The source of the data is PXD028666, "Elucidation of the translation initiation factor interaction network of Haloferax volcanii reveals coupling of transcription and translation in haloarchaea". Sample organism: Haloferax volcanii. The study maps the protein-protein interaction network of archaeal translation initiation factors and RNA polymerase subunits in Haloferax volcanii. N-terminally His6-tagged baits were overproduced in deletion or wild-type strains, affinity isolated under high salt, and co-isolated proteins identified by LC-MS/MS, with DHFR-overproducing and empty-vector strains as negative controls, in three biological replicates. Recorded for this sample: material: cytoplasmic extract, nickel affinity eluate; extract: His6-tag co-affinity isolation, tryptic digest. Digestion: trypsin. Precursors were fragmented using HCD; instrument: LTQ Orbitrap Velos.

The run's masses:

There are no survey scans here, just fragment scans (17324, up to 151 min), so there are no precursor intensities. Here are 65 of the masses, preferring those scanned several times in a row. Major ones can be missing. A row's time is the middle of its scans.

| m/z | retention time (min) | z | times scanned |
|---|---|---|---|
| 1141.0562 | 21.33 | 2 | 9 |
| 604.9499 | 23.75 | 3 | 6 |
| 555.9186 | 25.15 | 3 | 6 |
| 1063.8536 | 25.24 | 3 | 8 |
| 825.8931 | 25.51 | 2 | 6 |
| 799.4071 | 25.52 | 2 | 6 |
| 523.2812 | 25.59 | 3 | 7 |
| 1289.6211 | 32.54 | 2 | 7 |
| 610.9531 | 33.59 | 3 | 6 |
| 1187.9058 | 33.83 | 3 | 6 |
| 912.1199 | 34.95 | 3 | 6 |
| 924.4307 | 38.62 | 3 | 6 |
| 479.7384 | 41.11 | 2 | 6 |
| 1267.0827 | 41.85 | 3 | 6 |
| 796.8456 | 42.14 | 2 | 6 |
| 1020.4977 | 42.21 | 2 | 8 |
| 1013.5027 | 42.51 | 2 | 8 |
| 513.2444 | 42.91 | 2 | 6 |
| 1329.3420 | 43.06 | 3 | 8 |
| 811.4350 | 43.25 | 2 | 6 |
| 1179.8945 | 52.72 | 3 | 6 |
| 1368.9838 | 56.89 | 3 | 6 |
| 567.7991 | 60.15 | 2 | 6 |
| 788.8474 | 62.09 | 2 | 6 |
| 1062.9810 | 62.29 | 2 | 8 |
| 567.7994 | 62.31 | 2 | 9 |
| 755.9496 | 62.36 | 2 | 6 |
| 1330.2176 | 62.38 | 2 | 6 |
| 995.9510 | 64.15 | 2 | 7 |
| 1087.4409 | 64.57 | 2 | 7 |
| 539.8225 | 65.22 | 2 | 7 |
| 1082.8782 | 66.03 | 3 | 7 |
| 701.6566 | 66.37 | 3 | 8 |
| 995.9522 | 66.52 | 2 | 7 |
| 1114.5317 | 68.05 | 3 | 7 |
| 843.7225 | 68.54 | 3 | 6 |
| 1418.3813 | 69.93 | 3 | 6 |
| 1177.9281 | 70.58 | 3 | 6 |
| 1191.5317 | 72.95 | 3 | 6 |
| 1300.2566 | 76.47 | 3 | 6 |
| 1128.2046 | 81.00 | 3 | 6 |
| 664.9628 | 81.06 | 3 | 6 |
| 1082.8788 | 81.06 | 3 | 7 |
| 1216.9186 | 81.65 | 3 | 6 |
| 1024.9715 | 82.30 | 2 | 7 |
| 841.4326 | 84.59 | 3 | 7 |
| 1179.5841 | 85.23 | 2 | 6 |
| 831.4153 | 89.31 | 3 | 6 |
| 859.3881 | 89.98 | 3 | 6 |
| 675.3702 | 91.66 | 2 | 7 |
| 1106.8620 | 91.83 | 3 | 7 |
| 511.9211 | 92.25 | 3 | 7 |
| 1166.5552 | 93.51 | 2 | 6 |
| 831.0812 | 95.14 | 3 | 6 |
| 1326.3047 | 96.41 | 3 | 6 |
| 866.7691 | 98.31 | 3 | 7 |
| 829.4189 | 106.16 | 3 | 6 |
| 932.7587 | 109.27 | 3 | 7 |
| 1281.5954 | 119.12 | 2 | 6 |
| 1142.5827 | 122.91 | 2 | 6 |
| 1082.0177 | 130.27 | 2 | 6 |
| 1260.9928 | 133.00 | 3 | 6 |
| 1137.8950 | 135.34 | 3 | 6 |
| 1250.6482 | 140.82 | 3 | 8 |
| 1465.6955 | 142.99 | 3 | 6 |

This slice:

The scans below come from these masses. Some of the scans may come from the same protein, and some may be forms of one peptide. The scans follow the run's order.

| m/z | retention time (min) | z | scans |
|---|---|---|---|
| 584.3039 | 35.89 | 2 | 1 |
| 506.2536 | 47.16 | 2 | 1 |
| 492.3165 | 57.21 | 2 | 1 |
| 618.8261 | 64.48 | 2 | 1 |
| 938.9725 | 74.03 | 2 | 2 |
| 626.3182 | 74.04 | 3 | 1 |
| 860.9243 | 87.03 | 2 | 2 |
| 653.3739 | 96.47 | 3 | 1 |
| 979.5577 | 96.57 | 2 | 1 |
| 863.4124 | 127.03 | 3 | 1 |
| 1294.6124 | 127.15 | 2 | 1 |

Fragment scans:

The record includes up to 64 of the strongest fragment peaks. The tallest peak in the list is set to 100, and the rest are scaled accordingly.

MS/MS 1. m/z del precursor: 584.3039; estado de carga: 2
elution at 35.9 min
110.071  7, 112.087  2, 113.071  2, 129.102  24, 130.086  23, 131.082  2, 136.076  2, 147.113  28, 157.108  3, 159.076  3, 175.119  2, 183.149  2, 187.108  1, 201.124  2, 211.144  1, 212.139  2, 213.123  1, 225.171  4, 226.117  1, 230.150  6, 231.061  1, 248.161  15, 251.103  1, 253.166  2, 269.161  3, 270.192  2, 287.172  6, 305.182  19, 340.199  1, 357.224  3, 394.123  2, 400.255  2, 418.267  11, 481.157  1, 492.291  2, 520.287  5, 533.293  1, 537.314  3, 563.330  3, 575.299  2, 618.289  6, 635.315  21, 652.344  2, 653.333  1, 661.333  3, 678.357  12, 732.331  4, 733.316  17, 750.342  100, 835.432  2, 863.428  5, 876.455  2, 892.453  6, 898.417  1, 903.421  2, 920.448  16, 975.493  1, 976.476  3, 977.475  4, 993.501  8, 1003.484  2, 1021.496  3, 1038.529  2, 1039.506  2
Annotation:
  147.11 y(1)
  248.16 y(2)
  305.18 y(3)
  418.27 y(4)
  533.29 y(5)
  898.42 y(8)
  270.19 b(2)
  357.22 b(3)
  520.29 b(4)
  635.32 b(5)
  750.34 b(6)
  863.43 b(7)
  920.45 b(8)
  1021.50 b(9)
  129.10 y(1)-H2O
  130.09 y(1)-NH3
  230.15 y(2)-H2O
  287.17 y(3)-H2O
  400.26 y(4)-H2O
  253.17 b(2)-NH3
  340.20 b(3)-NH3
  618.29 b(5)-NH3
  732.33 b(6)-H2O
  733.32 b(6)-NH3
  903.42 b(8)-NH3
  1003.48 b(9)-H2O
  492.29 a(4)
  835.43 a(7)
  892.45 a(8)
  993.50 a(9)
  575.30 p-H2O++
  131.08 internal GT-CO
  159.08 internal GT
  201.12 internal LS
  231.06 internal DD
  251.10 internal SY
  394.12 internal YDD
  481.16 internal SYDD
  112.09 immonium R-NH3
  136.08 immonium Y
Assignment: RLSYDDIGTK, probability 0.99
Source protein: Molybdenum cofactor biosynthesis protein (JK351_04385, A0A8T5CVB5)

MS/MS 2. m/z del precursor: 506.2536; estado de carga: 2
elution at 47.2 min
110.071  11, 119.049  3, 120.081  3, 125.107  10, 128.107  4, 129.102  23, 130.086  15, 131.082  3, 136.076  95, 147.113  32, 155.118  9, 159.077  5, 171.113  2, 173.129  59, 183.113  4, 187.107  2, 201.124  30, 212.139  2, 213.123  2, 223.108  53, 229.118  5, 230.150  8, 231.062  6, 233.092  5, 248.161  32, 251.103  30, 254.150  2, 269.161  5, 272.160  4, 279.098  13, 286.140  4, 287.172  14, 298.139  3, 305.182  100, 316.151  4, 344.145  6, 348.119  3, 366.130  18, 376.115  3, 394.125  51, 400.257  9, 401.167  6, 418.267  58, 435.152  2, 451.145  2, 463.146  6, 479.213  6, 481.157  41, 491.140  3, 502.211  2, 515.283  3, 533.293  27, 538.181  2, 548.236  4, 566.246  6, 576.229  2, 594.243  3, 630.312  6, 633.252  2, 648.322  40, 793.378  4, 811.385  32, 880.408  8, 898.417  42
Compared with scan 1, this peptide measures about 156.10 Da lighter. Recurring here: scan 1's y(1), y(2), y(3), y(4), y(5) and y(8). Shifted by that mass: that scan's b(3) to 201.12 (b(2) here), b(5) to 479.21 (b(4) here), b(6) to 594.24 (b(5) here).
Annotation:
  147.11 y(1)
  248.16 y(2)
  305.18 y(3)
  418.27 y(4)
  533.29 y(5)
  648.32 y(6)
  811.39 y(7)
  898.42 y(8)
  201.12 b(2)
  479.21 b(4)
  594.24 b(5)
  129.10 y(1)-H2O
  130.09 y(1)-NH3
  230.15 y(2)-H2O
  287.17 y(3)-H2O
  400.26 y(4)-H2O
  515.28 y(5)-H2O
  630.31 y(6)-H2O
  316.15 y(6)-NH3++
  793.38 y(7)-H2O
  880.41 y(8)-H2O
  183.11 b(2)-H2O
  576.23 b(5)-H2O
  173.13 a(2)
  566.25 a(5)
  131.08 internal GT-CO
  159.08 internal GT
  171.11 internal IG
  223.11 internal SY-CO
  229.12 internal DI
  231.06 internal DD
  233.09 internal SY-H2O
  251.10 internal SY
  254.15 internal IGT-H2O
  272.16 internal IGT
  279.10 internal YD
  286.14 internal DIG
  344.15 internal DDI
  348.12 internal SYD-H2O
  366.13 internal SYD
  394.13 internal YDD
  401.17 internal DDIG
  481.16 internal SYDD
  136.08 immonium Y
Assignment: LSYDDIGTK, probability 0.99
Source protein: Molybdenum cofactor biosynthesis protein (JK351_04385, A0A8T5CVB5)

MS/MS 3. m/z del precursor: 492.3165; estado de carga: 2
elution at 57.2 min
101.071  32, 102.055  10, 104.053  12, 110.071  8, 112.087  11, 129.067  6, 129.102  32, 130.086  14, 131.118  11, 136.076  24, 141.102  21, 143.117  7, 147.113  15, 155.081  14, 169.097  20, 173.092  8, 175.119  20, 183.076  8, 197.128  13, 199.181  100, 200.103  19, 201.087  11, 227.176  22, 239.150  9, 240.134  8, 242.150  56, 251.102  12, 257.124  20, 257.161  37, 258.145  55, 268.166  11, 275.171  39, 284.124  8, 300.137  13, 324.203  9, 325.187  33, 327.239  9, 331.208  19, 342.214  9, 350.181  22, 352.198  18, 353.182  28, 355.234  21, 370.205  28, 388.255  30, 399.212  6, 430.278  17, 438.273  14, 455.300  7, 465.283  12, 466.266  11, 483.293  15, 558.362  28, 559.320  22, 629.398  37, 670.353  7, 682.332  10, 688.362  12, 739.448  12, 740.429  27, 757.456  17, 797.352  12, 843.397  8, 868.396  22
Annotation:
  147.11 y(1)
  275.17 y(2)
  388.26 y(3)
  558.36 y(5)
  629.40 y(6)
  757.46 y(7)
  227.18 b(2)
  355.23 b(3)
  483.29 b(5)
  129.10 y(1)-H2O
  130.09 y(1)-NH3
  257.16 y(2)-H2O
  258.15 y(2)-NH3
  740.43 y(7)-NH3
  465.28 b(5)-H2O
  466.27 b(5)-NH3
  199.18 a(2)
  327.24 a(3)
  455.30 a(5)
  242.15 internal AGL
  257.12 internal QAG
  101.07 immonium Q
Assignment: LLQAGLIQK, probability 0.99
Source protein: Transcriptional regulator (FQA18_03710, A0A558GDW2)

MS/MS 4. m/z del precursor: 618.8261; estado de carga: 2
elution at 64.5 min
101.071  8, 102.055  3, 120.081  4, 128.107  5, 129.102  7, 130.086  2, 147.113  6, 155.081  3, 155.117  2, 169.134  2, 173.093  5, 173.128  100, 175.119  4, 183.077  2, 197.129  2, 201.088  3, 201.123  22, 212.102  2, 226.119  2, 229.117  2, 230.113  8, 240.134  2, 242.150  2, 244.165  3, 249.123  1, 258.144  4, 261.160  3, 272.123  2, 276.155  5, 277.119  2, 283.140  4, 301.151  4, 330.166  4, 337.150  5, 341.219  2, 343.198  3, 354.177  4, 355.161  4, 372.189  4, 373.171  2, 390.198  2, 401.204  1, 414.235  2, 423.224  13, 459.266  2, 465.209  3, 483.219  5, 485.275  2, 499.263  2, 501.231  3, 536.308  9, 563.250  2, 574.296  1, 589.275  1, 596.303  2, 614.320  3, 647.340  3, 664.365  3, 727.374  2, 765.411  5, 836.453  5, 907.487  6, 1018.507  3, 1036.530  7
Annotation:
  147.11 y(1)
  276.16 y(2)
  423.22 y(3)
  536.31 y(4)
  664.37 y(5)
  765.41 y(6)
  836.45 y(7)
  907.49 y(8)
  1036.53 y(9)
  201.12 b(2)
  330.17 b(3)
  401.20 b(4)
  129.10 y(1)-H2O
  130.09 y(1)-NH3
  258.14 y(2)-H2O
  647.34 y(5)-NH3
  173.13 a(2)
  155.08 internal AT-H2O
  173.09 internal AT
  183.08 internal EA-H2O
  201.09 internal EA
  212.10 internal TQ-H2O
  229.12 internal VE
  230.11 internal TQ
  242.15 internal QL
  249.12 internal FE-CO
  261.16 internal LF
  272.12 internal EAA
  277.12 internal FE
  283.14 internal ATQ-H2O
  301.15 internal ATQ
  343.20 internal TQL
  372.19 internal AATQ
  373.17 internal EAAT
  414.24 internal ATQL
  101.07 immonium Q
  102.06 immonium E
  120.08 immonium F
Assignment: TVEAATQLFEK, probability 0.99
Source protein: Molybdenum cofactor biosynthesis protein (JK351_04385, A0A8T5CVB5)

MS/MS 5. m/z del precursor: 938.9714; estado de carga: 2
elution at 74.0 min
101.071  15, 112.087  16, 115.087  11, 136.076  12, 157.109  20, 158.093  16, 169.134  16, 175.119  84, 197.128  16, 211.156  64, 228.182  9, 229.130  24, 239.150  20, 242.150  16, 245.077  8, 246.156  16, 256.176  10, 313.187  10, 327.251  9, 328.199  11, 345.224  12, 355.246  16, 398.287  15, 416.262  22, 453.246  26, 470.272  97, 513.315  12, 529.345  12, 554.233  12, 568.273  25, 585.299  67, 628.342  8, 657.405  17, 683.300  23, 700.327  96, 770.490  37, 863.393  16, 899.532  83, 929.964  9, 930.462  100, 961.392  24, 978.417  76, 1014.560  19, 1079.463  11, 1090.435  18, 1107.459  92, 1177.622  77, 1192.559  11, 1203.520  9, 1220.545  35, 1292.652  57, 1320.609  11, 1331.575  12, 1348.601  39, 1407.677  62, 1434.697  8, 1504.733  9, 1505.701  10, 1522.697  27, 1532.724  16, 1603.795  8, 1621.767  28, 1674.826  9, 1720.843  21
Annotation:
  175.12 y(1)
  246.16 y(2)
  345.22 y(3)
  416.26 y(4)
  529.35 y(5)
  657.41 y(6)
  770.49 y(7)
  899.53 y(8)
  1014.56 y(9)
  1177.62 y(10)
  1292.65 y(11)
  1407.68 y(12)
  1522.70 y(13)
  1621.77 y(14)
  1720.84 y(15)
  256.18 b(2)
  355.25 b(3)
  470.27 b(4)
  585.30 b(5)
  700.33 b(6)
  863.39 b(7)
  978.42 b(8)
  1107.46 b(9)
  554.23 b(9)++
  1220.55 b(10)
  1348.60 b(11)
  1532.72 b(13)
  157.11 y(1)-H2O
  158.09 y(1)-NH3
  229.13 y(2)-NH3
  328.20 y(3)-NH3
  239.15 b(2)-NH3
  453.25 b(4)-NH3
  568.27 b(5)-NH3
  683.30 b(6)-NH3
  961.39 b(8)-NH3
  1090.44 b(9)-NH3
  1203.52 b(10)-NH3
  1331.58 b(11)-NH3
  228.18 a(2)
  327.25 a(3)
  1079.46 a(9)
  1320.61 a(11)
  1504.73 a(13)
  929.96 p-H2O++
  930.46 p-NH3++
  242.15 internal IQ
  245.08 internal DE
  313.19 internal QIA
  101.07 immonium Q
  112.09 immonium R-NH3
  136.08 immonium Y
Assignment: RVVDDDYDEIQIAVAR, probability 0.99
Source protein: Molybdenum cofactor biosynthesis protein (JK351_04385, A0A8T5CVB5)

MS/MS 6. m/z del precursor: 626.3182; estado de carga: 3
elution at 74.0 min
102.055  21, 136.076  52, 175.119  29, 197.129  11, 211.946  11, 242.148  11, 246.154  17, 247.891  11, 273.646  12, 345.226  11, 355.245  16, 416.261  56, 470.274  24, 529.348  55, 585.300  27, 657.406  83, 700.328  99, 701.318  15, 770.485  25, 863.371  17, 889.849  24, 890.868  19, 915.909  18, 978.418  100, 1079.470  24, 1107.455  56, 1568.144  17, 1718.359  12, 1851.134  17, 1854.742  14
The same neutral mass as scan 5, at another charge and at about the same time. Recurring here: that scan's b(9), y(1), y(2), y(3), y(4), y(5), y(6) and y(7).
Annotation:
  175.12 y(1)
  246.15 y(2)
  345.23 y(3)
  416.26 y(4)
  529.35 y(5)
  657.41 y(6)
  770.49 y(7)
  355.25 b(3)
  470.27 b(4)
  585.30 b(5)
  700.33 b(6)
  978.42 b(8)
  1107.46 b(9)
  1079.47 a(9)
  102.06 immonium E
  136.08 immonium Y
Assignment: RVVDDDYDEIQIAVAR, probability 0.99
Source protein: Molybdenum cofactor biosynthesis protein (JK351_04385, A0A8T5CVB5)

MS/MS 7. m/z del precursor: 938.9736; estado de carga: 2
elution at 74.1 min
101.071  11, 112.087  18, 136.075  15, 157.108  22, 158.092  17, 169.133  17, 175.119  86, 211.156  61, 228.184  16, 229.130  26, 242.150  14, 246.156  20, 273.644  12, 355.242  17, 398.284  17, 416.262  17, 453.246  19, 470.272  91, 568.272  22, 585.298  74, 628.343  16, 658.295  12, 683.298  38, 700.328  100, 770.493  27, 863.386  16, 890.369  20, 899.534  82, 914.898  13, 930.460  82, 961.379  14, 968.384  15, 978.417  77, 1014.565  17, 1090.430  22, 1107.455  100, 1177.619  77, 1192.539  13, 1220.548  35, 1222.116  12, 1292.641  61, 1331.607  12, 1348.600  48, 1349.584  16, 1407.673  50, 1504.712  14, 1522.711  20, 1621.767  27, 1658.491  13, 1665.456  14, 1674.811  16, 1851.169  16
The same neutral mass as scan 6, at another charge and at about the same time. Recurring here: that scan's b(5), b(6), b(8), b(9), y(1), y(2), y(4) and y(7).
Annotation:
  175.12 y(1)
  246.16 y(2)
  416.26 y(4)
  770.49 y(7)
  899.53 y(8)
  1014.57 y(9)
  1177.62 y(10)
  1292.64 y(11)
  1407.67 y(12)
  1522.71 y(13)
  1621.77 y(14)
  355.24 b(3)
  470.27 b(4)
  585.30 b(5)
  700.33 b(6)
  863.39 b(7)
  978.42 b(8)
  1107.46 b(9)
  1220.55 b(10)
  1348.60 b(11)
  157.11 y(1)-H2O
  158.09 y(1)-NH3
  229.13 y(2)-NH3
  1504.71 y(13)-H2O
  453.25 b(4)-NH3
  568.27 b(5)-NH3
  683.30 b(6)-NH3
  961.38 b(8)-NH3
  1090.43 b(9)-NH3
  228.18 a(2)
  930.46 p-NH3++
  242.15 internal IQ
  101.07 immonium Q
  112.09 immonium R-NH3
  136.08 immonium Y
Assignment: RVVDDDYDEIQIAVAR, probability 0.99
Source protein: Molybdenum cofactor biosynthesis protein (JK351_04385, A0A8T5CVB5)

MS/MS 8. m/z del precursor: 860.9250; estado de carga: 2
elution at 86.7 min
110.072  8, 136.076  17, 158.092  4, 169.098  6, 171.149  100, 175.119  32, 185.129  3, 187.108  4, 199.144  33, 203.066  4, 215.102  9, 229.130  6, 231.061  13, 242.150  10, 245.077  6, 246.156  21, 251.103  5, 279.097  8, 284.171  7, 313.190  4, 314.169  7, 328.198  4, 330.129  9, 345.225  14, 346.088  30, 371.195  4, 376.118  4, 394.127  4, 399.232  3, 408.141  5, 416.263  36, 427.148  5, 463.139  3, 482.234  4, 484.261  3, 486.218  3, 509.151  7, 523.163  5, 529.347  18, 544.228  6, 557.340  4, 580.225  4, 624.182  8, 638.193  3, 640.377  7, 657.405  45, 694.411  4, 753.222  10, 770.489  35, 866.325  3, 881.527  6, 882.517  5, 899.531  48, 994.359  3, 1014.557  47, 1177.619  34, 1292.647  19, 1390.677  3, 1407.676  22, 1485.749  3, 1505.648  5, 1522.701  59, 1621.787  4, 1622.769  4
Relative to scan 5, the neutral mass is about 156.09 Da lighter. The peaks in common include that scan's y(6), y(7), y(8), y(9), y(10), y(11), y(12) and y(13). Moved by the same mass: that scan's b(6) to 544.23 (b(5) here).
Annotation:
  175.12 y(1)
  246.16 y(2)
  345.23 y(3)
  416.26 y(4)
  529.35 y(5)
  657.41 y(6)
  770.49 y(7)
  899.53 y(8)
  1014.56 y(9)
  1177.62 y(10)
  1292.65 y(11)
  1407.68 y(12)
  1522.70 y(13)
  199.14 b(2)
  314.17 b(3)
  544.23 b(5)
  158.09 y(1)-NH3
  229.13 y(2)-NH3
  328.20 y(3)-NH3
  399.23 y(4)-NH3
  640.38 y(6)-NH3
  881.53 y(8)-H2O
  171.15 a(2)
  185.13 internal IA
  187.11 internal VD-CO
  203.07 internal DD-CO
  215.10 internal VD
  231.06 internal DD
  242.15 internal IQ
  245.08 internal DE
  251.10 internal DY-CO
  279.10 internal DY
  313.19 internal QIA
  330.13 internal VDD
  346.09 internal DDD
  371.20 internal EIQ
  394.13 internal DDY
  408.14 internal YDE
  486.22 internal DEIQ
  509.15 internal DDDY
  136.08 immonium Y
Assignment: VVDDDYDEIQIAVAR, probability 0.99
Source protein: Molybdenum cofactor biosynthesis protein (JK351_04385, A0A8T5CVB5)

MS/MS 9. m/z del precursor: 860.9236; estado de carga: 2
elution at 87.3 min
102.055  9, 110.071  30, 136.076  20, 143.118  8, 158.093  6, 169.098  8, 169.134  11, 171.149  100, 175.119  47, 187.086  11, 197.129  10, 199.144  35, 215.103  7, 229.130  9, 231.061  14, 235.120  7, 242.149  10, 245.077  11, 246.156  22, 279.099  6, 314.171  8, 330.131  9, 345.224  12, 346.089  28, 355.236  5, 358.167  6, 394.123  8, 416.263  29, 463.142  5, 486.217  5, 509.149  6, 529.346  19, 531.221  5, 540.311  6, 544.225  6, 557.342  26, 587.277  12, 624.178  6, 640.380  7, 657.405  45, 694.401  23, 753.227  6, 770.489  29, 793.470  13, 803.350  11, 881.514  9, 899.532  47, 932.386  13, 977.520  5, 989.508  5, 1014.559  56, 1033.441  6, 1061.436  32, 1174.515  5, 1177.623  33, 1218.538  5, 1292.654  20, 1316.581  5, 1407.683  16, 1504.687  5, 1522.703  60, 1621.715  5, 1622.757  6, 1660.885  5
The same precursor as scan 8. The peaks in common include scan 8's y(6), y(7), y(8), y(9), y(10), y(11), y(12) and y(13).
Annotation:
  175.12 y(1)
  246.16 y(2)
  345.22 y(3)
  416.26 y(4)
  529.35 y(5)
  657.41 y(6)
  770.49 y(7)
  899.53 y(8)
  1014.56 y(9)
  1177.62 y(10)
  1292.65 y(11)
  1407.68 y(12)
  1522.70 y(13)
  199.14 b(2)
  314.17 b(3)
  544.23 b(5)
  158.09 y(1)-NH3
  229.13 y(2)-NH3
  640.38 y(6)-NH3
  881.51 y(8)-H2O
  1504.69 y(13)-H2O
  171.15 a(2)
  215.10 internal VD
  231.06 internal DD
  242.15 internal IQ
  245.08 internal DE
  279.10 internal DY
  330.13 internal VDD
  346.09 internal DDD
  355.24 internal IQI
  394.12 internal DDY
  486.22 internal DEIQ
  509.15 internal DDDY
  102.06 immonium E
  136.08 immonium Y
Assignment: VVDDDYDEIQIAVAR, probability 0.99
Source protein: Molybdenum cofactor biosynthesis protein (JK351_04385, A0A8T5CVB5)

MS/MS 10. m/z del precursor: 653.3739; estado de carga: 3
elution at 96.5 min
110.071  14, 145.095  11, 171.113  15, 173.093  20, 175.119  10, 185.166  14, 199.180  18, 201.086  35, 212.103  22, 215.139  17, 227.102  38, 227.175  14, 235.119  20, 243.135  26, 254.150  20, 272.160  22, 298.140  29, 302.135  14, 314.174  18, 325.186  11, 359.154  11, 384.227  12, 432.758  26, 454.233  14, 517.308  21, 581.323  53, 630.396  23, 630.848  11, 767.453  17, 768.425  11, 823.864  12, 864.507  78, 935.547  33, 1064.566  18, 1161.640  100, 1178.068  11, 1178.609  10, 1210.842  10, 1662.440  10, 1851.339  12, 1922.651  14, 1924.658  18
Annotation:
  175.12 y(1)
  517.31 y(5)
  630.40 y(6)
  767.45 y(7)
  384.23 y(7)++
  864.51 y(8)
  432.76 y(8)++
  935.55 y(9)
  1064.57 y(10)
  1161.64 y(11)
  581.32 y(11)++
  630.85 y(12)++
  171.11 b(2)
  272.16 b(3)
  254.15 b(3)-H2O
  325.19 b(4)-H2O
  454.23 b(5)-H2O
  173.09 internal TA
  199.18 internal II-CO
  201.09 internal AE
  215.14 internal LT
  227.10 internal PE
  227.18 internal II
  235.12 internal PH
  243.14 internal EI
  298.14 internal PEA
  302.14 internal TAE
  314.17 internal AEI
  359.15 internal GTAE
  110.07 immonium H
Assignment: LGTAEIIVPEAPHLTGLAR, probability 0.99
Source protein: Molybdenum cofactor biosynthesis protein (JK351_04385, A0A8T5CVB5)

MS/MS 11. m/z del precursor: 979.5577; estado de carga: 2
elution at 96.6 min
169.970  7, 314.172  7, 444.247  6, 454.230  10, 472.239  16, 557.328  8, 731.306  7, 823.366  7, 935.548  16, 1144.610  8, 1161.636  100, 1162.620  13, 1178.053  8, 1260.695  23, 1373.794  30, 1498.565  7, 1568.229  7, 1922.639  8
Annotation:
  935.55 y(9)
  1161.64 y(11)
  1260.70 y(12)
  1373.79 y(13)
  472.24 b(5)
  1144.61 y(11)-NH3
  454.23 b(5)-H2O
  444.25 a(5)
  314.17 internal AEI
Assignment: LGTAEIIVPEAPHLTGLAR, probability 0.90
Source protein: Molybdenum cofactor biosynthesis protein (JK351_04385, A0A8T5CVB5)

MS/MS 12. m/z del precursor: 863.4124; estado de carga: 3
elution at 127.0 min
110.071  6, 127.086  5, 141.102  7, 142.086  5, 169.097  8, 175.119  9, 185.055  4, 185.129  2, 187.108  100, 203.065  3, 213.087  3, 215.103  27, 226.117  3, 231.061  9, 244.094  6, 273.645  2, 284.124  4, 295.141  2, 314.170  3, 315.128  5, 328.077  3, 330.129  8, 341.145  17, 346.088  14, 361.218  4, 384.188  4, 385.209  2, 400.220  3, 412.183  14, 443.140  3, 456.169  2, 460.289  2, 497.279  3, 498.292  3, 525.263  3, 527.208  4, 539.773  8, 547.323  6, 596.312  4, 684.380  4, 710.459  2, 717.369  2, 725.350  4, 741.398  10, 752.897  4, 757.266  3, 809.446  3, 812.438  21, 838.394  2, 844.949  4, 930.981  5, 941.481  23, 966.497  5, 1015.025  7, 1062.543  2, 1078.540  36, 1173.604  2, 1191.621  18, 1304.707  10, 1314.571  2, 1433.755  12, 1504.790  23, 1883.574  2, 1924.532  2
Annotation:
  175.12 y(1)
  361.22 y(3)
  460.29 y(4)
  547.32 y(5)
  684.38 y(6)
  741.40 y(7)
  812.44 y(8)
  941.48 y(9)
  1078.54 y(10)
  539.77 y(10)++
  1191.62 y(11)
  596.31 y(11)++
  1304.71 y(12)
  1433.76 y(13)
  717.37 y(13)++
  1504.79 y(14)
  752.90 y(14)++
  809.45 y(15)++
  844.95 y(16)++
  930.98 y(18)++
  966.50 y(19)++
  1015.03 y(20)++
  215.10 b(2)
  330.13 b(3)
  1173.60 y(11)-H2O
  187.11 a(2)
  141.10 internal PA-CO
  169.10 internal PA
  185.13 internal AI
  203.07 internal DD-CO
  213.09 internal DP
  226.12 internal PAG
  231.06 internal DD
  244.09 internal AGD
  284.12 internal DPA
  314.17 internal IAE
  315.13 internal AGDA
  341.15 internal DPAG
  346.09 internal DDD
  385.21 internal AIAE
  412.18 internal PAGDA
  443.14 internal DDDP
  525.26 internal PAGDAI
  110.07 immonium H
Assignment: DVDDDPAGDAIAELLHEAGHSVSVR, probability 0.99
Source protein: Molybdenum cofactor biosynthesis protein (JK351_04385, A0A8T5CVB5)

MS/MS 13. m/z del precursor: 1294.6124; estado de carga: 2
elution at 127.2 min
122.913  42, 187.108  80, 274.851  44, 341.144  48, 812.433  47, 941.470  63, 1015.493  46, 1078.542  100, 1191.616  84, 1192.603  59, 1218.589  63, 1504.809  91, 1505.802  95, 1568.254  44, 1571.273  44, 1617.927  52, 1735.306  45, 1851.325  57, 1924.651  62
The same neutral mass as scan 12, in a different charge state and at about the same time. The peaks in common include scan 12's y(8), y(9), y(10), y(11) and y(14).
Annotation:
  812.43 y(8)
  941.47 y(9)
  1078.54 y(10)
  1191.62 y(11)
  1504.81 y(14)
  187.11 a(2)
  341.14 internal DPAG
  1505.80 y(14) iso1
Assignment: DVDDDPAGDAIAELLHEAGHSVSVR, probability 0.60
Source protein: Molybdenum cofactor biosynthesis protein (JK351_04385, A0A8T5CVB5), if the peptide is right

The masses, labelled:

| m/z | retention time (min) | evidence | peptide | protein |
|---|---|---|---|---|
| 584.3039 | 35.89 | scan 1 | RLSYDDIGTK | Molybdenum cofactor biosynthesis protein (A0A8T5CVB5) |
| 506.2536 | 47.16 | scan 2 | LSYDDIGTK | Molybdenum cofactor biosynthesis protein (A0A8T5CVB5) |
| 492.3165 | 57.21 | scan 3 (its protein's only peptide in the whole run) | LLQAGLIQK | Transcriptional regulator (A0A558GDW2) (rests on one peptide) |
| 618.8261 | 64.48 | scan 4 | TVEAATQLFEK | Molybdenum cofactor biosynthesis protein (A0A8T5CVB5) |
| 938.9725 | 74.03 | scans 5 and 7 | RVVDDDYDEIQIAVAR | Molybdenum cofactor biosynthesis protein (A0A8T5CVB5) |
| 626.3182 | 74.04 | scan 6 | RVVDDDYDEIQIAVAR | Molybdenum cofactor biosynthesis protein (A0A8T5CVB5) |
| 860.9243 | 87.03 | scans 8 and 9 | VVDDDYDEIQIAVAR | Molybdenum cofactor biosynthesis protein (A0A8T5CVB5) |
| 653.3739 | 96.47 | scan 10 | LGTAEIIVPEAPHLTGLAR | Molybdenum cofactor biosynthesis protein (A0A8T5CVB5) |
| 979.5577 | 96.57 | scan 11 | LGTAEIIVPEAPHLTGLAR | Molybdenum cofactor biosynthesis protein (A0A8T5CVB5) |
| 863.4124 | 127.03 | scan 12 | DVDDDPAGDAIAELLHEAGHSVSVR | Molybdenum cofactor biosynthesis protein (A0A8T5CVB5) |
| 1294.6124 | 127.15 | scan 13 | DVDDDPAGDAIAELLHEAGHSVSVR (uncertain) | Molybdenum cofactor biosynthesis protein (A0A8T5CVB5), if the peptide is right |

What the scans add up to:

- Scans 1, 2, 4, 5, 6, 7, 8, 9, 10, 11 and 12: 7 peptides of Molybdenum cofactor biosynthesis protein (JK351_04385, A0A8T5CVB5). These scans cover residues 50-90, 114-124, 135-144 and 172-190 of its 194 residues. Scan 13 may belong here too.